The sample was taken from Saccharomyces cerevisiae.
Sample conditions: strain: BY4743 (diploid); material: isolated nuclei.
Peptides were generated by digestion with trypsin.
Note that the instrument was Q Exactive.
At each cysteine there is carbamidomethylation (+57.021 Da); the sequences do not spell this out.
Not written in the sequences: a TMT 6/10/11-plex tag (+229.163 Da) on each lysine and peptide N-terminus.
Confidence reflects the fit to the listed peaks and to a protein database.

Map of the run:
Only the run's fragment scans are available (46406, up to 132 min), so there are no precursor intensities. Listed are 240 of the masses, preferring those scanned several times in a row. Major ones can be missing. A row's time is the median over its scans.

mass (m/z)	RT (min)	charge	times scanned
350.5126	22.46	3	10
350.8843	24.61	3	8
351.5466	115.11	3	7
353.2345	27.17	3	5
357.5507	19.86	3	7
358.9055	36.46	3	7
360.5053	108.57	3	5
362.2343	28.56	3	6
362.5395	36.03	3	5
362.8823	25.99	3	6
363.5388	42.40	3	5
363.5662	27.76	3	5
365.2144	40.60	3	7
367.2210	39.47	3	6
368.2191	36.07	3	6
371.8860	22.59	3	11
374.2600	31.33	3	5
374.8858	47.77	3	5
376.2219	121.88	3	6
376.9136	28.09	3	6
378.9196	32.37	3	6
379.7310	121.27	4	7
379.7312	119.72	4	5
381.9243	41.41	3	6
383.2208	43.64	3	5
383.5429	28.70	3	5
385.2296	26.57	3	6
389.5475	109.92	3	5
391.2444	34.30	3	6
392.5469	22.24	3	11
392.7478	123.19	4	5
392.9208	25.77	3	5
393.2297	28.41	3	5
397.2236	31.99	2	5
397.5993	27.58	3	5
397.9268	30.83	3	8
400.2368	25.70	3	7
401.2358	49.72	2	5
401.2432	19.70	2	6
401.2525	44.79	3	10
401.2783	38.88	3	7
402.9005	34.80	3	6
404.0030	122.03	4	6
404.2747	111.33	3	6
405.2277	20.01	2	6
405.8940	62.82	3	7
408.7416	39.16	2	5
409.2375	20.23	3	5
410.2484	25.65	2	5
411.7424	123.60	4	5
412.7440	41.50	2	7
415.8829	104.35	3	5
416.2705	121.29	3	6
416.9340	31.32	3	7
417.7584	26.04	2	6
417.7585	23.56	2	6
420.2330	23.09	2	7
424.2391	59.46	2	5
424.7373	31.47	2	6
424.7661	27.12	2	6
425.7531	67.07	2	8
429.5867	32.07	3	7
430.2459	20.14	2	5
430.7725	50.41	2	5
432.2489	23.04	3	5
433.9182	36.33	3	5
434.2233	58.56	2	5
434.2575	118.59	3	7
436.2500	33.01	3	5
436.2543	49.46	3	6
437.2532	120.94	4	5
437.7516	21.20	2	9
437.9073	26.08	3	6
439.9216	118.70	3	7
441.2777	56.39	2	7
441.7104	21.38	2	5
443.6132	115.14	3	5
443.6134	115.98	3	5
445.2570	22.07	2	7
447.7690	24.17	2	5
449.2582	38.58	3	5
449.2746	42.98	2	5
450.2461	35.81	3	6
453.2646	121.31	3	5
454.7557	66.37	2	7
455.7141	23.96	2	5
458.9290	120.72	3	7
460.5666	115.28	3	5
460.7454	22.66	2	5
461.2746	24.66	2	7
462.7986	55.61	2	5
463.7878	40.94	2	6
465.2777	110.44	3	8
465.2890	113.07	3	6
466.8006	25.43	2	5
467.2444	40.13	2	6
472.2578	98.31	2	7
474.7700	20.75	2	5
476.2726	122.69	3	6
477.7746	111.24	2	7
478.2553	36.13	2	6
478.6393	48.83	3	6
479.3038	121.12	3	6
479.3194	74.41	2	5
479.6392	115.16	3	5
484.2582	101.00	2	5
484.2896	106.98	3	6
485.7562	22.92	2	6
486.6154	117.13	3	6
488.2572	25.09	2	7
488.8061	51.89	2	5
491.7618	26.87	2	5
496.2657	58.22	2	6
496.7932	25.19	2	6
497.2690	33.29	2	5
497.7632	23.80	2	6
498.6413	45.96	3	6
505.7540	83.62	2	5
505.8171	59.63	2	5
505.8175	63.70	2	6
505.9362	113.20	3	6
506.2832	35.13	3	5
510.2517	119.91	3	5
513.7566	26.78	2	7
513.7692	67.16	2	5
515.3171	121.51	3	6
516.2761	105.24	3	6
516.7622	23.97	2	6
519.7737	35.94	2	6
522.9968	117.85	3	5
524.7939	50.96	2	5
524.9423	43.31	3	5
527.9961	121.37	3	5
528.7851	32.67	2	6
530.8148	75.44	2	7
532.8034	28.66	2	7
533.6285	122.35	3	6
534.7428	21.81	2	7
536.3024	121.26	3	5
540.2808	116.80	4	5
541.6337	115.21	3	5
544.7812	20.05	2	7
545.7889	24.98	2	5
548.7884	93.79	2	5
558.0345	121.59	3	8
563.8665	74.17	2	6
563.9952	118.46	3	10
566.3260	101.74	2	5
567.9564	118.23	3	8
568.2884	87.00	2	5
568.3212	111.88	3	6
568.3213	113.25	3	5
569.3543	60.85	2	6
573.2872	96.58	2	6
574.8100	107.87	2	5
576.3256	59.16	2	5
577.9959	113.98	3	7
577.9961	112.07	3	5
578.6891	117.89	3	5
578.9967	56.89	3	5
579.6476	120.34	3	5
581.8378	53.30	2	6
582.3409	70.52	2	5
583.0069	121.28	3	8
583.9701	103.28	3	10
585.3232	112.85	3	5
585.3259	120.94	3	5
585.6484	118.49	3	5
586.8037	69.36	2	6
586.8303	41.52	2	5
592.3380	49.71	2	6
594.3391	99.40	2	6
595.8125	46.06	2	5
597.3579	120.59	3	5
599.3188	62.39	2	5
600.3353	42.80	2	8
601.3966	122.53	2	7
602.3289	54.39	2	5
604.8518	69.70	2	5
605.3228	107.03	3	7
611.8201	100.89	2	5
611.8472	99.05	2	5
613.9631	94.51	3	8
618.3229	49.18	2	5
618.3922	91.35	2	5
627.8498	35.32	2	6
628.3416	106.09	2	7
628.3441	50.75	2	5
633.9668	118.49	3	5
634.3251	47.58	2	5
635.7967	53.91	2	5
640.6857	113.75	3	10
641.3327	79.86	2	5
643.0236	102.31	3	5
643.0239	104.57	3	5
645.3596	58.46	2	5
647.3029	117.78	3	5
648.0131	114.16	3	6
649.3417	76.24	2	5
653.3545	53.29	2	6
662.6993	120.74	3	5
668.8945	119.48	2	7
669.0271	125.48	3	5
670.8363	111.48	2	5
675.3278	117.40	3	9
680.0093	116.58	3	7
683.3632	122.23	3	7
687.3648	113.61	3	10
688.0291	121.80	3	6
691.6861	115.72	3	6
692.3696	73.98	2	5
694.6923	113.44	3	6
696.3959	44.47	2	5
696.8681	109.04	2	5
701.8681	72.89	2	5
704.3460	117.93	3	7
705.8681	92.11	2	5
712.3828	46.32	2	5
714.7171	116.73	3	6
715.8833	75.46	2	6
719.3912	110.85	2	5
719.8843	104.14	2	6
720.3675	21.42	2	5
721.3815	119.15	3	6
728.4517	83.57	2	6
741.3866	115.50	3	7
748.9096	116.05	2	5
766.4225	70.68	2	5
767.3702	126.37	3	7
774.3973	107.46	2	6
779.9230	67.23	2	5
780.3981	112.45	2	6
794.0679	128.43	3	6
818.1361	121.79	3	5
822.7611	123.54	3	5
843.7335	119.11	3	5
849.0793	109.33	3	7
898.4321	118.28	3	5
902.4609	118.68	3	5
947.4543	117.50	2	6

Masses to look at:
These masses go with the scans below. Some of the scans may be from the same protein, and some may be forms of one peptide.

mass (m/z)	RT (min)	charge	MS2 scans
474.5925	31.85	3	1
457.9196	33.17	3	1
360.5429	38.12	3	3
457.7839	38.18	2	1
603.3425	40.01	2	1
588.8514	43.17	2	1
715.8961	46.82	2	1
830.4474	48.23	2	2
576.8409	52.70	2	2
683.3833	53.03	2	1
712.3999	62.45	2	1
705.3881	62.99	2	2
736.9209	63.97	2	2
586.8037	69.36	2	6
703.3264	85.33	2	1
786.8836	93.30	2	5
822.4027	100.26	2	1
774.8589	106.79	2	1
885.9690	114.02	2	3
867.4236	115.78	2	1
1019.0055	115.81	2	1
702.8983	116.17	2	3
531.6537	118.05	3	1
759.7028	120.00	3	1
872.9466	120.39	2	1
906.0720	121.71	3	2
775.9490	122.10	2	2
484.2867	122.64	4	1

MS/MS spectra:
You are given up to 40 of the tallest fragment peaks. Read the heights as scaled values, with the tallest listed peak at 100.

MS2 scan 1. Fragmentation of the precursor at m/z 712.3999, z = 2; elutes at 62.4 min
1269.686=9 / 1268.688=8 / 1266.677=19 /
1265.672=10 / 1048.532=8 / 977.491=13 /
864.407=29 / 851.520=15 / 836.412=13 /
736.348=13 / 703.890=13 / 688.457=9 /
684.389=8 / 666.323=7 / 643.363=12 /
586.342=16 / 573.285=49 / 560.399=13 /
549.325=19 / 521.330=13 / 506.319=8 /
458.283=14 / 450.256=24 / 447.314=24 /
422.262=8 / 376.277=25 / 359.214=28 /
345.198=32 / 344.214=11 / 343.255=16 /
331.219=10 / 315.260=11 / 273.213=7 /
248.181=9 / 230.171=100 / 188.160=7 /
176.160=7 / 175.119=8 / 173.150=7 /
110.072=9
Peptide call: NNDYQIAK
Reliability: 99%
Also possible: n/a
Source protein: Sterol 24-C-methyltransferase ERG6 (ERG6, P25087)
Fragment ions:
ion	m/z
y1	376.277
y2	447.314
y3	560.399
y4	688.457
y5	851.520
b1	344.214
b3	573.285
b4	736.348
b5	864.407
b6	977.491
b7	1048.532
a5	836.412
parent-NH3^2+	703.890
whole tag	230.171

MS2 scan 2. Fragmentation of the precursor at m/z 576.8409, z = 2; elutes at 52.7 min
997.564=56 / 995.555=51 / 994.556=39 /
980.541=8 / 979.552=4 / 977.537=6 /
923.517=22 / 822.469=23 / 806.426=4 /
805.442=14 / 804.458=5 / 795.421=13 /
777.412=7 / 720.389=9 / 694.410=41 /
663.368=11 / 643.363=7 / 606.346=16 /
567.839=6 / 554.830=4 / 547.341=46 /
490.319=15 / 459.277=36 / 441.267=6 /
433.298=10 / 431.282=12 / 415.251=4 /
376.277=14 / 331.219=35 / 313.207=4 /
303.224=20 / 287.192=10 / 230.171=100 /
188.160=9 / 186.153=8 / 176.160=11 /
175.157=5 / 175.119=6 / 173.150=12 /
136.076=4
Peptide call: TQFGGGK
Reliability: 99%
Also possible: n/a
Source protein: Small ribosomal subunit protein eS24A (RPS24A, P0CX31)
Fragment ions:
ion	m/z
y1	376.277
y2	433.298
y3	490.319
y4	547.341
y5	694.410
y6	822.469
b1	331.219
b2	459.277
b3	606.346
b4	663.368
b5	720.389
b6	777.412
y6-NH3	805.442
b2-H2O	441.267
a1	303.224
a2	431.282
parent-H2O^2+	567.839
whole tag	230.171

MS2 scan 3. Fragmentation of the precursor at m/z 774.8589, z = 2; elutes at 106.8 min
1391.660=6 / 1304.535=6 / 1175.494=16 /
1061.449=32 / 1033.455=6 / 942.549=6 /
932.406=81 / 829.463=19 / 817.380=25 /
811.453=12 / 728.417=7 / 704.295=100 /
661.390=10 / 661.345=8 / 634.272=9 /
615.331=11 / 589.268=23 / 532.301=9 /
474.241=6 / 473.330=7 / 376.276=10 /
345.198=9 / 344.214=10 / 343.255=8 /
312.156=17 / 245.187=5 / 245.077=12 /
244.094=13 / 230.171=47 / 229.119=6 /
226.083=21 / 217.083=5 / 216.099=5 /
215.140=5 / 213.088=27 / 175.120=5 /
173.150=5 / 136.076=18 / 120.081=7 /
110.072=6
Peptide call: DEDDLDENELL
Reliability: 99%
Also possible: n/a
Source protein: Actin-binding protein (ABP1, P15891)
Fragment ions:
ion	m/z
y2	245.187
b1	345.198
b2	474.241
b3	589.268
b4	704.295
b5	817.380
b6	932.406
b7	1061.449
b8	1175.494
b9	1304.535
a7	1033.455
int(EN-CO)	216.099
int(ED-CO)	217.083
int(EN-H2O)	226.083
int(DL)	229.119
int(EN)	244.094
int(ED)	245.077
whole tag	230.171

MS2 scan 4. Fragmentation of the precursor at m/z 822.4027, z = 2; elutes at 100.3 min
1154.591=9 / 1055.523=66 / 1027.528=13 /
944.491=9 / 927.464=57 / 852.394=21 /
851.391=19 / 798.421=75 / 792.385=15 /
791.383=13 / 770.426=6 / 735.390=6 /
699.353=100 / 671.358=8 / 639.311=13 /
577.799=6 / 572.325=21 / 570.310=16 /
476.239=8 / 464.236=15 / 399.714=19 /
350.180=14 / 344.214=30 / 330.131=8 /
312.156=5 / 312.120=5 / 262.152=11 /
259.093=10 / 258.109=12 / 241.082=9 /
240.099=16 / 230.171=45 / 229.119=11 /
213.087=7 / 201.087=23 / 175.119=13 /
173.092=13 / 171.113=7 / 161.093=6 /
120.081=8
Peptide call: NPEEVEQVAEEAA
Reliability: 99%
Also possible: n/a
Source protein: Small ribosomal subunit protein uS2B (RPS0B, P46654)
Fragment ions:
ion	m/z
y2	161.093
b1	344.214
b3	570.310
b4	699.353
b5	798.421
b6	927.464
b7	1055.523
b8	1154.591
a4	671.358
a5	770.426
a7	1027.528
int(VA)	171.113
int(AE-CO)	173.092
int(AE)	201.087
int(EV)	229.119
int(EQ-H2O)	240.099
int(EE-H2O)	241.082
int(EQ)	258.109
int(EE)	259.093
int(AEE-H2O)	312.120
int(AEE)	330.131
whole tag	230.171

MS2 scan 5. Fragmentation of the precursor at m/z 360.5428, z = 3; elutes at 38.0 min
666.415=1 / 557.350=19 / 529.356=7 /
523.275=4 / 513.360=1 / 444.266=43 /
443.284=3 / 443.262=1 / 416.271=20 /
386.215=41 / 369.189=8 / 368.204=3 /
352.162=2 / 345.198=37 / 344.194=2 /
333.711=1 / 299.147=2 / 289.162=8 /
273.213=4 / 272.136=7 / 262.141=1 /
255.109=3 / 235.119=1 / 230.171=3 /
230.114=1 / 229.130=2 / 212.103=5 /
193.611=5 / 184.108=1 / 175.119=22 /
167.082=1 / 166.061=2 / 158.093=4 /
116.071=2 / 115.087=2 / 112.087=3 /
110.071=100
Peptide call: DVLHPNR
Reliability: 99%
Also possible: n/a
Source protein: Small ribosomal subunit protein eS24A (RPS24A, P0CX31)
Fragment ions:
ion	m/z
y1	175.119
y2	289.162
y3	386.215
y3^2+	193.611
y4	523.275
y4^2+	262.141
b1	345.198
b2	444.266
b3	557.350
y1-NH3	158.093
y2-NH3	272.136
y3-H2O	368.204
y3-NH3	369.189
a2	416.271
a3	529.356
int(PN-CO)	184.108
int(PN)	212.103
int(HP)	235.119
immonium H	110.071
immonium R-NH3	112.087
whole tag	230.171

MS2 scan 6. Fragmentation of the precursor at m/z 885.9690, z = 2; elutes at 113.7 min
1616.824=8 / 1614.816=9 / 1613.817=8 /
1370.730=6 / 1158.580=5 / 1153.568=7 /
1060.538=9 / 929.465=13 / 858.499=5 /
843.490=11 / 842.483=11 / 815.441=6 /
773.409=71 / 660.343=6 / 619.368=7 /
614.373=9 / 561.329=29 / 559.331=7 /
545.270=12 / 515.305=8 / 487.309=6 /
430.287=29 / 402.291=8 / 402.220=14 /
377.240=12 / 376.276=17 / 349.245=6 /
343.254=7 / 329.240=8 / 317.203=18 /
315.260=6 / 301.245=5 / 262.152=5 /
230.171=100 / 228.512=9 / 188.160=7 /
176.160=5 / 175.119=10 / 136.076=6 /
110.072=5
Peptide call: GDLVLDVGCGVGGPAR
Reliability: 90%
Also possible: n/a
Source protein: Sterol 24-C-methyltransferase ERG6 (ERG6, P25087)
Fragment ions:
ion	m/z
y1	175.119
y10	929.465
b2	402.220
b3	515.305
b4	614.373
b6	842.483
a3	487.309
whole tag	230.171
b6 M+1	843.490

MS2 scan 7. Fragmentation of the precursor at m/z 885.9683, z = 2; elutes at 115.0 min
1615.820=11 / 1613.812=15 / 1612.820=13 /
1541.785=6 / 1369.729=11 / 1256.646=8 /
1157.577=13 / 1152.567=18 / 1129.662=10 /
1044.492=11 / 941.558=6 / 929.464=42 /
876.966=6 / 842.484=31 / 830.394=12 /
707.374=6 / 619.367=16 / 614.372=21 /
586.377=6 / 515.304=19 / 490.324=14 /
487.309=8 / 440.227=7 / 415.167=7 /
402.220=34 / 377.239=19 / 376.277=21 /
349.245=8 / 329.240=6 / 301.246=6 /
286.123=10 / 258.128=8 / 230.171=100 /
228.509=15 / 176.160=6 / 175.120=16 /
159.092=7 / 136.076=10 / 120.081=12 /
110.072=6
Same precursor as scan 6. Recurring here: that scan's b2, b3, b4, b6, y1 and y10.
Peptide call: GDLVLDVGCGVGGPAR
Reliability: 90%
Also possible: n/a
Source protein: Sterol 24-C-methyltransferase ERG6 (ERG6, P25087)
Fragment ions:
ion	m/z
y1	175.120
y9	830.394
y10	929.464
y11	1044.492
y12	1157.577
y13	1256.646
y14	1369.729
b2	402.220
b3	515.304
b4	614.372
b6	842.484
b7	941.558
y5-NH3	440.227
a3	487.309
a4	586.377
parent-H2O^2+	876.966
whole tag	230.171

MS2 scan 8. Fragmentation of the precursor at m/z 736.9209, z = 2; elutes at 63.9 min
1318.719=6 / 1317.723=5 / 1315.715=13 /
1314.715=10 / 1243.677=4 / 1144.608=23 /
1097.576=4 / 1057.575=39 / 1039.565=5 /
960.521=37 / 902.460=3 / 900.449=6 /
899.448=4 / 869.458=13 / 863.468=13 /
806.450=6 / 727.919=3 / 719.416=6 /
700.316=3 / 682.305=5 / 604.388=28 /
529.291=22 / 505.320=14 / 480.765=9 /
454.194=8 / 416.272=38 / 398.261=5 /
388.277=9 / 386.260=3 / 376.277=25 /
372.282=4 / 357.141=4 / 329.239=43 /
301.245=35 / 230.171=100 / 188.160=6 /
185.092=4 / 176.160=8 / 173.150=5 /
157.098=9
Peptide call: VSPPGSDVEK
Reliability: 99%
Also possible: n/a
Source protein: Actin-binding protein (ABP1, P15891)
Fragment ions:
ion	m/z
y1	376.277
y2	505.320
y3	604.388
y4	719.416
y5	806.450
y6	863.468
y7	960.521
y7^2+	480.765
y8	1057.575
y8^2+	529.291
y9	1144.608
b1	329.239
b2	416.272
b7	869.458
b9	1097.576
y8-H2O	1039.565
b2-H2O	398.261
a1	301.245
a2	388.277
parent-H2O^2+	727.919
int(SP-CO)	157.098
int(SP)	185.092
int(PGSD)	357.141
int(PPGSD)	454.194
whole tag	230.171

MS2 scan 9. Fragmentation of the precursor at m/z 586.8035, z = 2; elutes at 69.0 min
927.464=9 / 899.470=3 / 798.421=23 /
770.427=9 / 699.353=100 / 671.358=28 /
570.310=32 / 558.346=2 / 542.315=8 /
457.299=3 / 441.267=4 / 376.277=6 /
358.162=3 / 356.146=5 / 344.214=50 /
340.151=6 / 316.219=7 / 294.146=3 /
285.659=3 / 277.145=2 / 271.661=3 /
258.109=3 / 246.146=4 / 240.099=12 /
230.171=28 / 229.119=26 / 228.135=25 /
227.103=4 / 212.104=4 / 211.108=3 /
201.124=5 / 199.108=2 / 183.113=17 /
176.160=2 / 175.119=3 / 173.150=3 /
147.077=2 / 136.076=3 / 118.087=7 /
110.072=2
Relative to scan 4, the neutral mass is about 471.20 Da lighter. The peaks in common include scan 4's b1, b3, b4, b5 and b6.
Peptide call: NPEEVEQV
Reliability: 99%
Also possible: n/a
Source protein: Small ribosomal subunit protein uS2B (RPS0B, P46654)
Fragment ions:
ion	m/z
y1	118.087
y2	246.146
b1	344.214
b2	441.267
b3	570.310
b4	699.353
b5	798.421
b6	927.464
y2-H2O	228.135
y2-NH3	229.119
y3-NH3	358.162
a1	316.219
a3	542.315
a4	671.358
a5	770.427
a6	899.470
int(PE-CO)	199.108
int(PE)	227.103
int(EQ-H2O)	240.099
int(EQ)	258.109
int(PEE)	356.146
whole tag	230.171

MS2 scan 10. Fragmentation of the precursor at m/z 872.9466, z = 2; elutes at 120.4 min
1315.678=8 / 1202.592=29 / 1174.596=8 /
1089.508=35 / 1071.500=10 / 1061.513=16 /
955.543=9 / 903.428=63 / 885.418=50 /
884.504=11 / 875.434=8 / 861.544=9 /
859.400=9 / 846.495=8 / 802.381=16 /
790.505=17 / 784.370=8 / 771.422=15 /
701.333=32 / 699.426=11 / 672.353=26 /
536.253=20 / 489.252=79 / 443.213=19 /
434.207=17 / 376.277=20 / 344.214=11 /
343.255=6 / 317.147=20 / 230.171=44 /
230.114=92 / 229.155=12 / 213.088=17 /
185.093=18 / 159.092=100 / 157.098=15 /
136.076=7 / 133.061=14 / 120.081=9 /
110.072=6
Peptide call: GSDPDTTWLIISPN
Reliability: 99%
Also possible: n/a
Source protein: Actin-binding protein (ABP1, P15891)
Fragment ions:
ion	m/z
y1	133.061
y2	230.114
y3	317.147
b3	489.252
b5	701.333
b6	802.381
b7	903.428
b8	1089.508
b9	1202.592
b10	1315.678
y2-NH3	213.088
b6-H2O	784.370
b7-H2O	885.418
b8-H2O	1071.500
a7	875.434
a8	1061.513
a9	1174.596
int(SP-CO)	157.098
int(SP)	185.093
immonium W	159.092
whole tag	230.171

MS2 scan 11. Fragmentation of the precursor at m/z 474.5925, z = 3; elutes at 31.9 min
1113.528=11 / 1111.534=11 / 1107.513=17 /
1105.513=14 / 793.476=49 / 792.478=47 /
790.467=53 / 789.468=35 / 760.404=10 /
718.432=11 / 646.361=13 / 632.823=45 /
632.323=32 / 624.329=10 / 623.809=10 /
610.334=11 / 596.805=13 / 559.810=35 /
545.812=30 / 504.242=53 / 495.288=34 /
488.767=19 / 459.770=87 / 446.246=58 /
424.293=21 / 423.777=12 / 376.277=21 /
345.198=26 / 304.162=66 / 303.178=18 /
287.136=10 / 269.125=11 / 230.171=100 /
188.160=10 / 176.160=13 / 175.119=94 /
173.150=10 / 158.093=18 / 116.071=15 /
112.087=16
Peptide call: TDKDAEER
Reliability: 99%
Also possible: n/a
Source protein: Sterol 24-C-methyltransferase ERG6 (ERG6, P25087)
Fragment ions:
ion	m/z
y1	175.119
y2	304.162
y4	504.242
y6^2+	488.767
b2	446.246
b4^2+	459.770
b5^2+	495.288
b6^2+	559.810
b7^2+	624.329
y1-NH3	158.093
y2-NH3	287.136
immonium R-NH3	112.087
whole tag	230.171

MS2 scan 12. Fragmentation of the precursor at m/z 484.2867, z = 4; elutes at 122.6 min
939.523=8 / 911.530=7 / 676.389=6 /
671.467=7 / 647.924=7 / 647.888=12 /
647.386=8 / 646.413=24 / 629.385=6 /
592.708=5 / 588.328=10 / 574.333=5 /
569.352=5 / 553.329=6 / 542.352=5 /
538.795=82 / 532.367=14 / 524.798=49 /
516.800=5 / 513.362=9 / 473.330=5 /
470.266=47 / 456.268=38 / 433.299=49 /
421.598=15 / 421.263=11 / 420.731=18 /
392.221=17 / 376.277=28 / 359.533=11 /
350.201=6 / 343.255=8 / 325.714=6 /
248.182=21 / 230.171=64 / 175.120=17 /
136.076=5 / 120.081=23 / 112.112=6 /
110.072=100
Peptide call: NARPDGVHVINVGK
Reliability: 99%
Also possible: n/a
Source protein: Small ribosomal subunit protein uS2B (RPS0B, P46654) (or a close relative)
Fragment ions:
ion	m/z
y1	376.277
y2	433.299
y3	532.367
y4	646.413
b5^2+	392.221
b6^2+	420.731
b7	939.523
b7^2+	470.266
b8^2+	538.795
b8^3+	359.533
b9^2+	588.328
y4-NH3	629.385
a7	911.530
immonium H	110.072
whole tag	230.171

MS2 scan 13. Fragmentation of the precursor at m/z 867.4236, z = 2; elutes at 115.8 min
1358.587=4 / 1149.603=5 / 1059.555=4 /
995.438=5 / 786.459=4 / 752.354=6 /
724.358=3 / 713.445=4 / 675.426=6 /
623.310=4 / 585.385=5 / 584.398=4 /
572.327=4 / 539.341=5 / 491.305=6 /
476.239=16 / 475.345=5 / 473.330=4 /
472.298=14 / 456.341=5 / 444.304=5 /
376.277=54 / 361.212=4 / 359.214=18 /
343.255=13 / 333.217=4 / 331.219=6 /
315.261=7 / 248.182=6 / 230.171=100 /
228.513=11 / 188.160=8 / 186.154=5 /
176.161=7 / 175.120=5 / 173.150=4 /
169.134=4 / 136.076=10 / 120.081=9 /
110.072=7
Peptide call: MDFEENTFDK
Reliability: 99%
Also possible: n/a
Source protein: Sterol 24-C-methyltransferase ERG6 (ERG6, P25087)
Fragment ions:
ion	m/z
y1	376.277
y2	491.305
b1	361.212
b2	476.239
b3	623.310
b4	752.354
b6	995.438
b9	1358.587
a1	333.217
a4	724.358
immonium F	120.081
whole tag	230.171

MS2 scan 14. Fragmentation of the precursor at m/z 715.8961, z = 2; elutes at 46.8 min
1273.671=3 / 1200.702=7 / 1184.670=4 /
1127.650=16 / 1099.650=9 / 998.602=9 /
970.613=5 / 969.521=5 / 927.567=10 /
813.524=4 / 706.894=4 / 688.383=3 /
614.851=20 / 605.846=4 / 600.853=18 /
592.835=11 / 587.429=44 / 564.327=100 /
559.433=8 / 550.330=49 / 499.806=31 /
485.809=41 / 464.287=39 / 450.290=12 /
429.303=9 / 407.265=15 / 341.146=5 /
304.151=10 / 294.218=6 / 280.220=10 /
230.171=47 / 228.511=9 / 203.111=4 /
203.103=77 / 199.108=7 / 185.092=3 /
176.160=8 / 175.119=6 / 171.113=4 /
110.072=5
Peptide call: KPENAETPS
Reliability: 99%
Also possible: n/a
Source protein: Sterol 24-C-methyltransferase ERG6 (ERG6, P25087)
Fragment ions:
ion	m/z
y2	203.103
y3	304.151
b1	587.429
b3	813.524
b4	927.567
b4^2+	464.287
b5	998.602
b5^2+	499.806
b6	1127.650
b6^2+	564.327
b7^2+	614.851
y2-H2O	185.092
b7-H2O^2+	605.846
a1	559.433
a5	970.613
a6	1099.650
parent-H2O^2+	706.894
int(TP-CO)	171.113
int(TP)	199.108
int(PEN)	341.146
whole tag	230.171

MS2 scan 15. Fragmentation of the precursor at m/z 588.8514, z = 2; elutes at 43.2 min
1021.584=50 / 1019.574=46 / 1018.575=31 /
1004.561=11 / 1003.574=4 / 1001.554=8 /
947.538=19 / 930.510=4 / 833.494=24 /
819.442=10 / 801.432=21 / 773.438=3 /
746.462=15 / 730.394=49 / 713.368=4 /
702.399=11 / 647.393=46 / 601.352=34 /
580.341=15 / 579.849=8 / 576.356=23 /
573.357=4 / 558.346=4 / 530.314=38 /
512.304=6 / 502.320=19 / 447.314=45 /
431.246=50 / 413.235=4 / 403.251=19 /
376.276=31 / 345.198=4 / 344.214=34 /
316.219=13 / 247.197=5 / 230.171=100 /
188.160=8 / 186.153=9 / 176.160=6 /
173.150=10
Peptide call: NSVAEAK
Reliability: 99%
Also possible: n/a
Source protein: Small ribosomal subunit protein eS24A (RPS24A, P0CX31)
Fragment ions:
ion	m/z
y1	376.276
y2	447.314
y3	576.356
y4	647.393
y5	746.462
y6	833.494
b1	344.214
b2	431.246
b3	530.314
b4	601.352
b5	730.394
b6	801.432
y3-H2O	558.346
b2-H2O	413.235
b3-H2O	512.304
b5-NH3	713.368
a1	316.219
a2	403.251
a3	502.320
a4	573.357
a5	702.399
a6	773.438
parent-H2O^2+	579.849
parent-NH3^2+	580.341
whole tag	230.171

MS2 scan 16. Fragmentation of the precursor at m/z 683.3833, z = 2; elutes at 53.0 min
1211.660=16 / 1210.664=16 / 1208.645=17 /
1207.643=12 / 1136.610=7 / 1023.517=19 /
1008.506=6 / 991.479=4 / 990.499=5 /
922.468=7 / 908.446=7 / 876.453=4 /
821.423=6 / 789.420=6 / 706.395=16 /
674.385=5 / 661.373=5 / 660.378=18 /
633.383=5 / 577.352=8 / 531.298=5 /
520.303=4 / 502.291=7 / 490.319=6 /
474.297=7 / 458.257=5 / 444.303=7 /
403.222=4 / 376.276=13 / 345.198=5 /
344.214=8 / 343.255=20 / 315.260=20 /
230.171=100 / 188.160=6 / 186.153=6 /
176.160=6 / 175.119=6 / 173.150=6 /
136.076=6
Peptide call: ITTDESNK
Reliability: 99%
Also possible: n/a
Source protein: Pumilio homology domain family member 6 (PUF6, Q04373)
Fragment ions:
ion	m/z
y1	376.276
y2	490.319
y3	577.352
y4	706.395
y5	821.423
y6	922.468
y7	1023.517
b1	343.255
b2	444.303
b4	660.378
b5	789.420
b6	876.453
b7	990.499
a1	315.260
parent-H2O^2+	674.385
whole tag	230.171

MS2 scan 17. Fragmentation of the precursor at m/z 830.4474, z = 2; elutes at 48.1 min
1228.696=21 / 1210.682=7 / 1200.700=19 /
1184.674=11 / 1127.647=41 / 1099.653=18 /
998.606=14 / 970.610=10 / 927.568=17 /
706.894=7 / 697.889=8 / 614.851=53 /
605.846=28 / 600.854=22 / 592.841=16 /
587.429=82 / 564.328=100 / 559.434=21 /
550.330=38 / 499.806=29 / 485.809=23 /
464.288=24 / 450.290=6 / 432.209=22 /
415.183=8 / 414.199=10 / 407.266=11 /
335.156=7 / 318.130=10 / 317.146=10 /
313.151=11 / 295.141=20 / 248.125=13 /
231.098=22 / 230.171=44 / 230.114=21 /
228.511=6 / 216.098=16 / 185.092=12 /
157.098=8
Compared with scan 14, this peptide measures about 229.10 Da heavier. Recurring here: scan 14's b1, b4, b5, b5^2+, b6, b6^2+ and b7^2+. Shifted by that mass: that scan's y2 to 432.209 (y4 here).
Peptide call: KPENAETPSQT
Reliability: 99%
Also possible: n/a
Source protein: Sterol 24-C-methyltransferase ERG6 (ERG6, P25087)
Fragment ions:
ion	m/z
y2	248.125
y3	335.156
y4	432.209
b1	587.429
b4	927.568
b5	998.606
b5^2+	499.806
b6	1127.647
b6^2+	564.328
b7	1228.696
b7^2+	614.851
b9^2+	706.894
y2-H2O	230.114
y2-NH3	231.098
y3-H2O	317.146
y3-NH3	318.130
y4-H2O	414.199
y4-NH3	415.183
b7-H2O	1210.682
b7-H2O^2+	605.846
b9-H2O^2+	697.889
a1	559.434
a5	970.610
a6	1099.653
a7	1200.700
int(PS-CO)	157.098
int(PS)	185.092
int(SQ)	216.098
int(PSQ-H2O)	295.141
int(PSQ)	313.151
whole tag	230.171

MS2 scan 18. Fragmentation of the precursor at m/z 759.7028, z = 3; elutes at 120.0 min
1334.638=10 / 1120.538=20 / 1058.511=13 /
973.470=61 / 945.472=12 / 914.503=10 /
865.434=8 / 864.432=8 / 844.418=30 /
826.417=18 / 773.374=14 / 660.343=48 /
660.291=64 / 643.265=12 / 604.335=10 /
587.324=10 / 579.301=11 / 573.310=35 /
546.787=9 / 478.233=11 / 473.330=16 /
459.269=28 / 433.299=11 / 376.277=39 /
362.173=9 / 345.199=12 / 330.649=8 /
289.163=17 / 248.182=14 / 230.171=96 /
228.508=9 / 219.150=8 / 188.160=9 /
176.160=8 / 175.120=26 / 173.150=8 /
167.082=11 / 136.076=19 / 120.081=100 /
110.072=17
Peptide call: DLDSPSEFVDVAIPCNNR
Reliability: 99%
Also possible: n/a
Source protein: Small ribosomal subunit protein uS2B (RPS0B, P46654) (or a close relative)
Fragment ions:
ion	m/z
y1	175.120
y2	289.163
y5	660.291
y5^2+	330.649
y6	773.374
y9	1058.511
b1	345.199
b3	573.310
b4	660.343
b7	973.470
b8	1120.538
b10	1334.638
y5-NH3	643.265
b6-H2O	826.417
a7	945.472
int(FVD)	362.173
immonium F	120.081
whole tag	230.171

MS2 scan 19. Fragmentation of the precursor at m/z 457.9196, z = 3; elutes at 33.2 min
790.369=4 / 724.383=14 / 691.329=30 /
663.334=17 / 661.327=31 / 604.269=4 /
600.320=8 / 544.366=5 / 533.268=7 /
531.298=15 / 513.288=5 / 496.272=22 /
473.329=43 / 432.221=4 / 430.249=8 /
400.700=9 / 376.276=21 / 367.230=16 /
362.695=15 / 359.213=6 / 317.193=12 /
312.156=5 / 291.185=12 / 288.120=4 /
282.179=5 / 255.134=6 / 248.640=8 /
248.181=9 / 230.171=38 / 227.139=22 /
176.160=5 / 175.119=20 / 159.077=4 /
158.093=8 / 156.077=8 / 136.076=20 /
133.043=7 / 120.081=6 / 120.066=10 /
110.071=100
Peptide call: EATCHAPK
Reliability: 99%
Also possible: n/a
Source protein: Sterol 24-C-methyltransferase ERG6 (ERG6, P25087)
Fragment ions:
ion	m/z
y1	376.276
y2	473.329
y3	544.366
b1	359.213
b2	430.249
b3	531.298
b4	691.329
b3-H2O	513.288
a4	663.334
immonium H	110.071
immonium C(cam)	133.043
whole tag	230.171

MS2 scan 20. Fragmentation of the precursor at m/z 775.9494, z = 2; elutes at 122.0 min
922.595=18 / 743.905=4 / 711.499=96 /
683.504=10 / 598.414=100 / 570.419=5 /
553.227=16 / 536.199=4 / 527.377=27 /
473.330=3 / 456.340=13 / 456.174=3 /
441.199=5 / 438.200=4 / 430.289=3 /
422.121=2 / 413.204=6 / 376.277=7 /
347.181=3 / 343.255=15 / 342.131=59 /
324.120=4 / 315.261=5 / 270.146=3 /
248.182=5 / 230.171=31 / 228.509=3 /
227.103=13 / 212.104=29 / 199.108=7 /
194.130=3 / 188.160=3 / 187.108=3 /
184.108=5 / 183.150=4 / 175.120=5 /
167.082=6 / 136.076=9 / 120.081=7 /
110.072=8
Peptide call: IIAAIPNPEDVVA
Reliability: 98%
Also possible: n/a
Source protein: Small ribosomal subunit protein uS2B (RPS0B, P46654) (or a close relative)
Fragment ions:
ion	m/z
b1	343.255
b2	456.340
b3	527.377
b4	598.414
b5	711.499
b7	922.595
a1	315.261
a4	570.419
a5	683.504
int(PN-CO)	184.108
int(PE-CO)	199.108
int(PN)	212.104
int(PE)	227.103
int(PED-H2O)	324.120
int(PED)	342.131
int(PNPE)	438.200
int(PEDV)	441.199
int(NPED)	456.174
int(PNPED)	553.227
whole tag	230.171

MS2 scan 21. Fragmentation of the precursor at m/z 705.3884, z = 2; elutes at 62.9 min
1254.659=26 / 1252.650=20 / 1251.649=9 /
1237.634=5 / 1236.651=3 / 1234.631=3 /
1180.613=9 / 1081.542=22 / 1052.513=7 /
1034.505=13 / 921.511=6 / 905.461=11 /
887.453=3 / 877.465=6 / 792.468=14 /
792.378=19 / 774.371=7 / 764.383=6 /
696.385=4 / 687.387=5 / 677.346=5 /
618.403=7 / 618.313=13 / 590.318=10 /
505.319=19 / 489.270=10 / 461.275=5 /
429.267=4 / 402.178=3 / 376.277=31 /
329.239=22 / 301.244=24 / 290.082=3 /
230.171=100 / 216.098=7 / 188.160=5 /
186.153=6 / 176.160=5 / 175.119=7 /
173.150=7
Peptide call: VCESSIEK
Reliability: 99%
Also possible: n/a
Source protein: Pumilio homology domain family member 6 (PUF6, Q04373)
Fragment ions:
ion	m/z
y1	376.277
y2	505.319
y3	618.403
y5	792.468
y6	921.511
y7	1081.542
b1	329.239
b2	489.270
b3	618.313
b5	792.378
b6	905.461
b7	1034.505
b5-H2O	774.371
b6-H2O	887.453
a1	301.244
a2	461.275
a3	590.318
a5	764.383
a6	877.465
parent-H2O^2+	696.385
int(CE)	290.082
whole tag	230.171

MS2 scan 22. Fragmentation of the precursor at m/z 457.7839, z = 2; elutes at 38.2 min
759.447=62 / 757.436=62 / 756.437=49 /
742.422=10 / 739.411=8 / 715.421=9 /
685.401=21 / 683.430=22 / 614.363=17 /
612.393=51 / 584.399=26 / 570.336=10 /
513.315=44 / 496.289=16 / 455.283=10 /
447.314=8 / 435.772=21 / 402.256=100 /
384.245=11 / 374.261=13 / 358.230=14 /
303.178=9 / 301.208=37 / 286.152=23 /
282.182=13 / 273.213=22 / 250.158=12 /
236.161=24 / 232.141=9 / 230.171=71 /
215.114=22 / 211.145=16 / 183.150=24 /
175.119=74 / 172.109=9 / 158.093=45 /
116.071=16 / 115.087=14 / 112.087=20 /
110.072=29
Peptide call: ATPIAGR
Reliability: 98%
Also possible: n/a
Source protein: Small ribosomal subunit protein uS2B (RPS0B, P46654) (or a close relative)
Fragment ions:
ion	m/z
y1	175.119
y2	232.141
y3	303.178
y5	513.315
y6	614.363
b1	301.208
b2	402.256
b4	612.393
b5	683.430
y1-NH3	158.093
y2-NH3	215.114
y3-NH3	286.152
y5-NH3	496.289
b2-H2O	384.245
a1	273.213
a2	374.261
a4	584.399
int(PI-CO)	183.150
int(PI)	211.145
int(PIA)	282.182
immonium R-NH3	112.087
whole tag	230.171

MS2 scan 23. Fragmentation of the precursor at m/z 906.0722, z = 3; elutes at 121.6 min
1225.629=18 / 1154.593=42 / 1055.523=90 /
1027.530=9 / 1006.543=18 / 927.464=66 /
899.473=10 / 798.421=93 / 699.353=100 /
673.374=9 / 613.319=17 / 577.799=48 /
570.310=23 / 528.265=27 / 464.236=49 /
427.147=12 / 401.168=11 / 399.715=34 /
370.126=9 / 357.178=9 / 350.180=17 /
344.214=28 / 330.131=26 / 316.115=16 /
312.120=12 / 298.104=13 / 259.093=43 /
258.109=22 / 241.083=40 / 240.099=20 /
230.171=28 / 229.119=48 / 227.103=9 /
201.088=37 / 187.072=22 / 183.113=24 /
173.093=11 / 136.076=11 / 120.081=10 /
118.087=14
Against scan 4, the neutral mass is about 1072.40 Da heavier. Recurring here: scan 4's b1, b3, b4, b5, b6, b7 and b8.
Peptide call: NPEEVEQVAEEAAAAEEGEEEEV
Reliability: 90%
Also possible: n/a
Source protein: Small ribosomal subunit protein uS2B (RPS0B, P46654)
Fragment ions:
ion	m/z
y1	118.087
b1	344.214
b3	570.310
b4	699.353
b5	798.421
b6	927.464
b7	1055.523
b8	1154.593
b9	1225.629
y2-H2O	229.119
a6	899.473
a7	1027.530
int(AE-CO)	173.093
int(EG)	187.072
int(AE)	201.088
int(PE)	227.103
int(EQ-H2O)	240.099
int(EE-H2O)	241.083
int(EQ)	258.109
int(EE)	259.093
int(EEG-H2O)	298.104
int(AEE-H2O)	312.120
int(EEG)	316.115
int(AEE)	330.131
int(VEQ)	357.178
int(AEEA)	401.168
whole tag	230.171

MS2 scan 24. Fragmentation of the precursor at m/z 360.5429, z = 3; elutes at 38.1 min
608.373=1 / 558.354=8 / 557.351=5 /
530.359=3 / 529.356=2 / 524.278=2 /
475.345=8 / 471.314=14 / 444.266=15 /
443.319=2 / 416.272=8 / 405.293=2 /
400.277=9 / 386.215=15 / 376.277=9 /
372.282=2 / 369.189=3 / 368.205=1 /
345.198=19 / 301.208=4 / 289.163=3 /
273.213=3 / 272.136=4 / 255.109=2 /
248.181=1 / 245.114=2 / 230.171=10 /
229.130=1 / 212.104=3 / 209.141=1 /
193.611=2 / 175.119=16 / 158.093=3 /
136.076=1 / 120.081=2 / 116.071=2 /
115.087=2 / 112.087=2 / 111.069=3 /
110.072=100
The same precursor as scan 5 and at about the same time. Shared peaks include scan 5's b1, b2, b3, y1, y2, y3 and y3^2+.
Peptide call: DVLHPNR
Reliability: 99%
Also possible: n/a
Source protein: Small ribosomal subunit protein eS24A (RPS24A, P0CX31)
Fragment ions:
ion	m/z
y1	175.119
y2	289.163
y3	386.215
y3^2+	193.611
b1	345.198
b2	444.266
b3	557.351
y1-NH3	158.093
y2-NH3	272.136
y3-H2O	368.205
y3-NH3	369.189
a2	416.272
a3	529.356
int(PN)	212.104
immonium H	110.072
immonium R-NH3	112.087
whole tag	230.171

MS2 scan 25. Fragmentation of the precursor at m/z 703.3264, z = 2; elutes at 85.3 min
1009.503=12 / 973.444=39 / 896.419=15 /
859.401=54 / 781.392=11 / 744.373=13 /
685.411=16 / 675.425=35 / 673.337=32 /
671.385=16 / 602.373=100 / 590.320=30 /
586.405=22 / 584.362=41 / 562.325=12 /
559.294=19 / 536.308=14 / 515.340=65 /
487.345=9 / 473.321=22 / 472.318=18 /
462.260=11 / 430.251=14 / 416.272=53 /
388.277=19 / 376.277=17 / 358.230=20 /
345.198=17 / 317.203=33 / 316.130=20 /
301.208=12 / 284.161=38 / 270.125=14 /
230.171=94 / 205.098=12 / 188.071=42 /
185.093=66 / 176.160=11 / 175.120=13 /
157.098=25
Peptide call: AEENADNVEW
Reliability: 99%
Also possible: n/a
Source protein: Small ribosomal subunit protein uS2B (RPS0B, P46654) (or a close relative)
Fragment ions:
ion	m/z
y1	205.098
b1	301.208
b2	430.251
b3	559.294
b4	673.337
b5	744.373
b6	859.401
b7	973.444
y2-H2O	316.130
whole tag	230.171

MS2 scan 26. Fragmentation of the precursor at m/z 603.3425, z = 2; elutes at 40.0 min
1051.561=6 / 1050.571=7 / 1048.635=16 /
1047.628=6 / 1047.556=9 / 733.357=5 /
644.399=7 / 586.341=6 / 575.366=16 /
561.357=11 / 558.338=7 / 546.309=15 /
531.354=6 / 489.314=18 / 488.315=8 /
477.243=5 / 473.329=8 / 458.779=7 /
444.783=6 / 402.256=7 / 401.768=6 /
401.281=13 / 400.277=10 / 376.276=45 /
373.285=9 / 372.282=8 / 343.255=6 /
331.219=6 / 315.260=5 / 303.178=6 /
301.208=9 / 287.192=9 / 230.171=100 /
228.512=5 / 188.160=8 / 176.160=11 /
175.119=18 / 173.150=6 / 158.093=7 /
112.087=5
Peptide call: SSAAPPPPPR
Reliability: 60%
Also possible: something unlisted - 40%
Source protein: Actin-binding protein (ABP1, P15891), if the peptide is right
Fragment ions:
ion	m/z
y1	175.119
b4	546.309
y1-NH3	158.093
immonium R-NH3	112.087
whole tag	230.171

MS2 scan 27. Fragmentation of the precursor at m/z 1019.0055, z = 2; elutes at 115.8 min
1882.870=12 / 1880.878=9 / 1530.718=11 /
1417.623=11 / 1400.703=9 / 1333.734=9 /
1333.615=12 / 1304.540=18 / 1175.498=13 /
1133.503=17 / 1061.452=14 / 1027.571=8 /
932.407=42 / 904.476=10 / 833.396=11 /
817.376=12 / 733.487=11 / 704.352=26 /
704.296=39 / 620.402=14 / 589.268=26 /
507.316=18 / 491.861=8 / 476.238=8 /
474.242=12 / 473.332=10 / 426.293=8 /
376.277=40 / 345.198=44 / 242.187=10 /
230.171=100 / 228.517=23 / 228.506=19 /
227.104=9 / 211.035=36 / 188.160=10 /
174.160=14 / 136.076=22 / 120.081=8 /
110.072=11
Against scan 3, the neutral mass is about 488.29 Da heavier. Recurring here: that scan's b2, b3, b4, b5, b6, b7, b8 and b9. Shifted by that mass: that scan's y2 to 733.487 (y4 here).
Peptide call: DEDDLDENELLMK
Reliability: 99%
Also possible: n/a
Source protein: Actin-binding protein (ABP1, P15891)
Fragment ions:
ion	m/z
y1	376.277
y2	507.316
y3	620.402
y4	733.487
y9	1333.734
b1	345.198
b2	474.242
b3	589.268
b4	704.296
b5	817.376
b6	932.407
b7	1061.452
b8	1175.498
b9	1304.540
b10	1417.623
b11	1530.718
whole tag	230.171

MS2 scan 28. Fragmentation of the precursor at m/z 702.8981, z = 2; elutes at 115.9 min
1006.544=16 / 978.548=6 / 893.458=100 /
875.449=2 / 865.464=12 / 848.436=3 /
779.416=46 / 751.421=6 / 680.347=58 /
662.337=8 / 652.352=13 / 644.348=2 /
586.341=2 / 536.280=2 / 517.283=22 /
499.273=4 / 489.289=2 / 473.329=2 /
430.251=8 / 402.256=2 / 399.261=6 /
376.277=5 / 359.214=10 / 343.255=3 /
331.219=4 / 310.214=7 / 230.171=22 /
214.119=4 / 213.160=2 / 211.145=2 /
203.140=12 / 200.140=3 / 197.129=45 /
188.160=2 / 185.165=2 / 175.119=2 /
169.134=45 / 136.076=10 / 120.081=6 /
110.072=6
Peptide call: EASYVNIPVIA
Reliability: 99%
Also possible: n/a
Source protein: Small ribosomal subunit protein uS2B (RPS0B, P46654) (or a close relative)
Fragment ions:
ion	m/z
y2	203.140
y4	399.261
b1	359.214
b2	430.251
b3	517.283
b4	680.347
b5	779.416
b6	893.458
b7	1006.544
b3-H2O	499.273
b4-H2O	662.337
b6-H2O	875.449
a1	331.219
a2	402.256
a3	489.289
a4	652.352
a5	751.421
a6	865.464
a7	978.548
int(PV-CO)	169.134
int(VI-CO)	185.165
int(PV)	197.129
int(IP)	211.145
int(VI)	213.160
int(VN)	214.119
int(IPV)	310.214
immonium Y	136.076
whole tag	230.171

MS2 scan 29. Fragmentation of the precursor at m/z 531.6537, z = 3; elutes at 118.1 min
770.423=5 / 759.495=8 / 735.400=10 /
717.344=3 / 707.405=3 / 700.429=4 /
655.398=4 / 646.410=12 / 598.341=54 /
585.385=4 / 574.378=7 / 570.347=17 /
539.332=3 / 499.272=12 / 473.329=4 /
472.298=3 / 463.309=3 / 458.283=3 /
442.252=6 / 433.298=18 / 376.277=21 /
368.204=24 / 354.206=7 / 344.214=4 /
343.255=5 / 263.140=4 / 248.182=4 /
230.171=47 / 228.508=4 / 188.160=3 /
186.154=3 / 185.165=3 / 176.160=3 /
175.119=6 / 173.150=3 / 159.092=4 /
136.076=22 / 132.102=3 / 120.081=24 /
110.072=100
Relative to scan 12, this peptide measures about 341.18 Da lighter. Shared peaks include scan 12's y1, y2 and y4. Shifted by that mass, divided by the ion's charge: that scan's b7 to 598.341 (b4 here), b8^2+ to 368.204 (b5^2+ here).
Peptide call: PDGVHVINVGK
Reliability: 99%
Also possible: n/a
Source protein: Small ribosomal subunit protein uS2B (RPS0B, P46654) (or a close relative)
Fragment ions:
ion	m/z
y1	376.277
y2	433.298
y4	646.410
y5	759.495
b2	442.252
b3	499.272
b4	598.341
b5	735.400
b5^2+	368.204
y8-NH3^2+	539.332
a4	570.347
a5	707.405
immonium H	110.072
whole tag	230.171

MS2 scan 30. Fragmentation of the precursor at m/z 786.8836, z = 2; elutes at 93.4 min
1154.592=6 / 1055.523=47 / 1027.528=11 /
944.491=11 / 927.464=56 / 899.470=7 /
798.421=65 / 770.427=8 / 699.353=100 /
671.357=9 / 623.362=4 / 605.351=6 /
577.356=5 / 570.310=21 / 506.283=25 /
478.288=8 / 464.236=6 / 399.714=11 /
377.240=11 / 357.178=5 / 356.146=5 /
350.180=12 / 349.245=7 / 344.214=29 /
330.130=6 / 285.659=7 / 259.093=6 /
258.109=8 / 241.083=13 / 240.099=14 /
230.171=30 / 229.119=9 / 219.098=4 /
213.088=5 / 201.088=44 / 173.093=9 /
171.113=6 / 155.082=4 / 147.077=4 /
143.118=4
Compared with scan 4, the neutral mass is about 71.04 Da lighter. The peaks in common include scan 4's b1, b3, b4, b5, b6, b7 and b8.
Peptide call: NPEEVEQVAEEA
Reliability: 99%
Also possible: n/a
Source protein: Small ribosomal subunit protein uS2B (RPS0B, P46654)
Fragment ions:
ion	m/z
y2	219.098
b1	344.214
b3	570.310
b4	699.353
b5	798.421
b6	927.464
b7	1055.523
b8	1154.592
y2-H2O	201.088
y3-H2O	330.130
a4	671.357
a5	770.427
a6	899.470
a7	1027.528
int(VA-CO)	143.118
int(VA)	171.113
int(EV)	229.119
int(EQ-H2O)	240.099
int(EE-H2O)	241.083
int(EQ)	258.109
int(EE)	259.093
int(PEE)	356.146
int(VEQ)	357.178
whole tag	230.171

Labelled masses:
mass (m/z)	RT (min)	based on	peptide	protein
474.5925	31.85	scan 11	TDKDAEER	ERG6
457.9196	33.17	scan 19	EATCHAPK	ERG6
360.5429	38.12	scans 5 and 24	DVLHPNR	RPS24A
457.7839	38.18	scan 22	ATPIAGR	RPS0B (or a close relative)
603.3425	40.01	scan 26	SSAAPPPPPR (uncertain)	ABP1, if the peptide is right
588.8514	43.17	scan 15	NSVAEAK	RPS24A
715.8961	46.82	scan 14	KPENAETPS	ERG6
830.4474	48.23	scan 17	KPENAETPSQT	ERG6
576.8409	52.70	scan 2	TQFGGGK	RPS24A
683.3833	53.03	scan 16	ITTDESNK	PUF6
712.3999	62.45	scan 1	NNDYQIAK	ERG6
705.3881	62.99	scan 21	VCESSIEK	PUF6
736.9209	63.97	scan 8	VSPPGSDVEK	ABP1
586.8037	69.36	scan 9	NPEEVEQV	RPS0B
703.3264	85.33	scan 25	AEENADNVEW	RPS0B (or a close relative)
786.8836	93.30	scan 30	NPEEVEQVAEEA	RPS0B
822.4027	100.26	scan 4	NPEEVEQVAEEAA	RPS0B
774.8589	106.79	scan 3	DEDDLDENELL	ABP1
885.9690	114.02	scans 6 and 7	GDLVLDVGCGVGGPAR	ERG6
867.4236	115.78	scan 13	MDFEENTFDK	ERG6
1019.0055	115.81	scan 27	DEDDLDENELLMK	ABP1
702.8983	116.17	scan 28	EASYVNIPVIA	RPS0B (or a close relative)
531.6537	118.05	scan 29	PDGVHVINVGK	RPS0B (or a close relative)
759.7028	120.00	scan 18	DLDSPSEFVDVAIPCNNR	RPS0B (or a close relative)
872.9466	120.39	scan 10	GSDPDTTWLIISPN	ABP1
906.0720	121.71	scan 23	NPEEVEQVAEEAAAAEEGEEEEV	RPS0B
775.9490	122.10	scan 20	IIAAIPNPEDVVA	RPS0B (or a close relative)
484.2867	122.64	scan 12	NARPDGVHVINVGK	RPS0B (or a close relative)

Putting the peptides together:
- Scans 1, 6, 7, 11, 13, 14, 17 and 19: 7 peptides of Sterol 24-C-methyltransferase ERG6 (ERG6, P25087). These scans cover residues 54-61, 120-135, 150-157, 181-190, 195-202 and 367-377 of its 383 residues.
- Scans 2, 5, 15 and 24: 3 peptides of Small ribosomal subunit protein eS24A (RPS24A, P0CX31). These scans cover residues 26-32, 62-68 and 77-83 of its 135 residues.
- Scans 3, 8, 10 and 27: 4 peptides of Actin-binding protein (ABP1, P15891). These scans cover residues 25-38, 71-80 and 122-134 of its 592 residues. Scan 26 may belong here too.
- Scans 4, 9, 12, 18, 20, 22, 23, 25, 28, 29 and 30: 11 peptides of Small ribosomal subunit protein uS2B (RPS0B, P46654). These scans cover residues 39-52, 63-75, 95-101, 135-145, 148-165, 206-228 and 243-252 of its 252 residues. 7 of the peptides could also come from a close relative.
- Scans 16 and 21: 2 peptides of Pumilio homology domain family member 6 (PUF6, Q04373). These scans cover residues 286-293 and 639-646 of its 656 residues.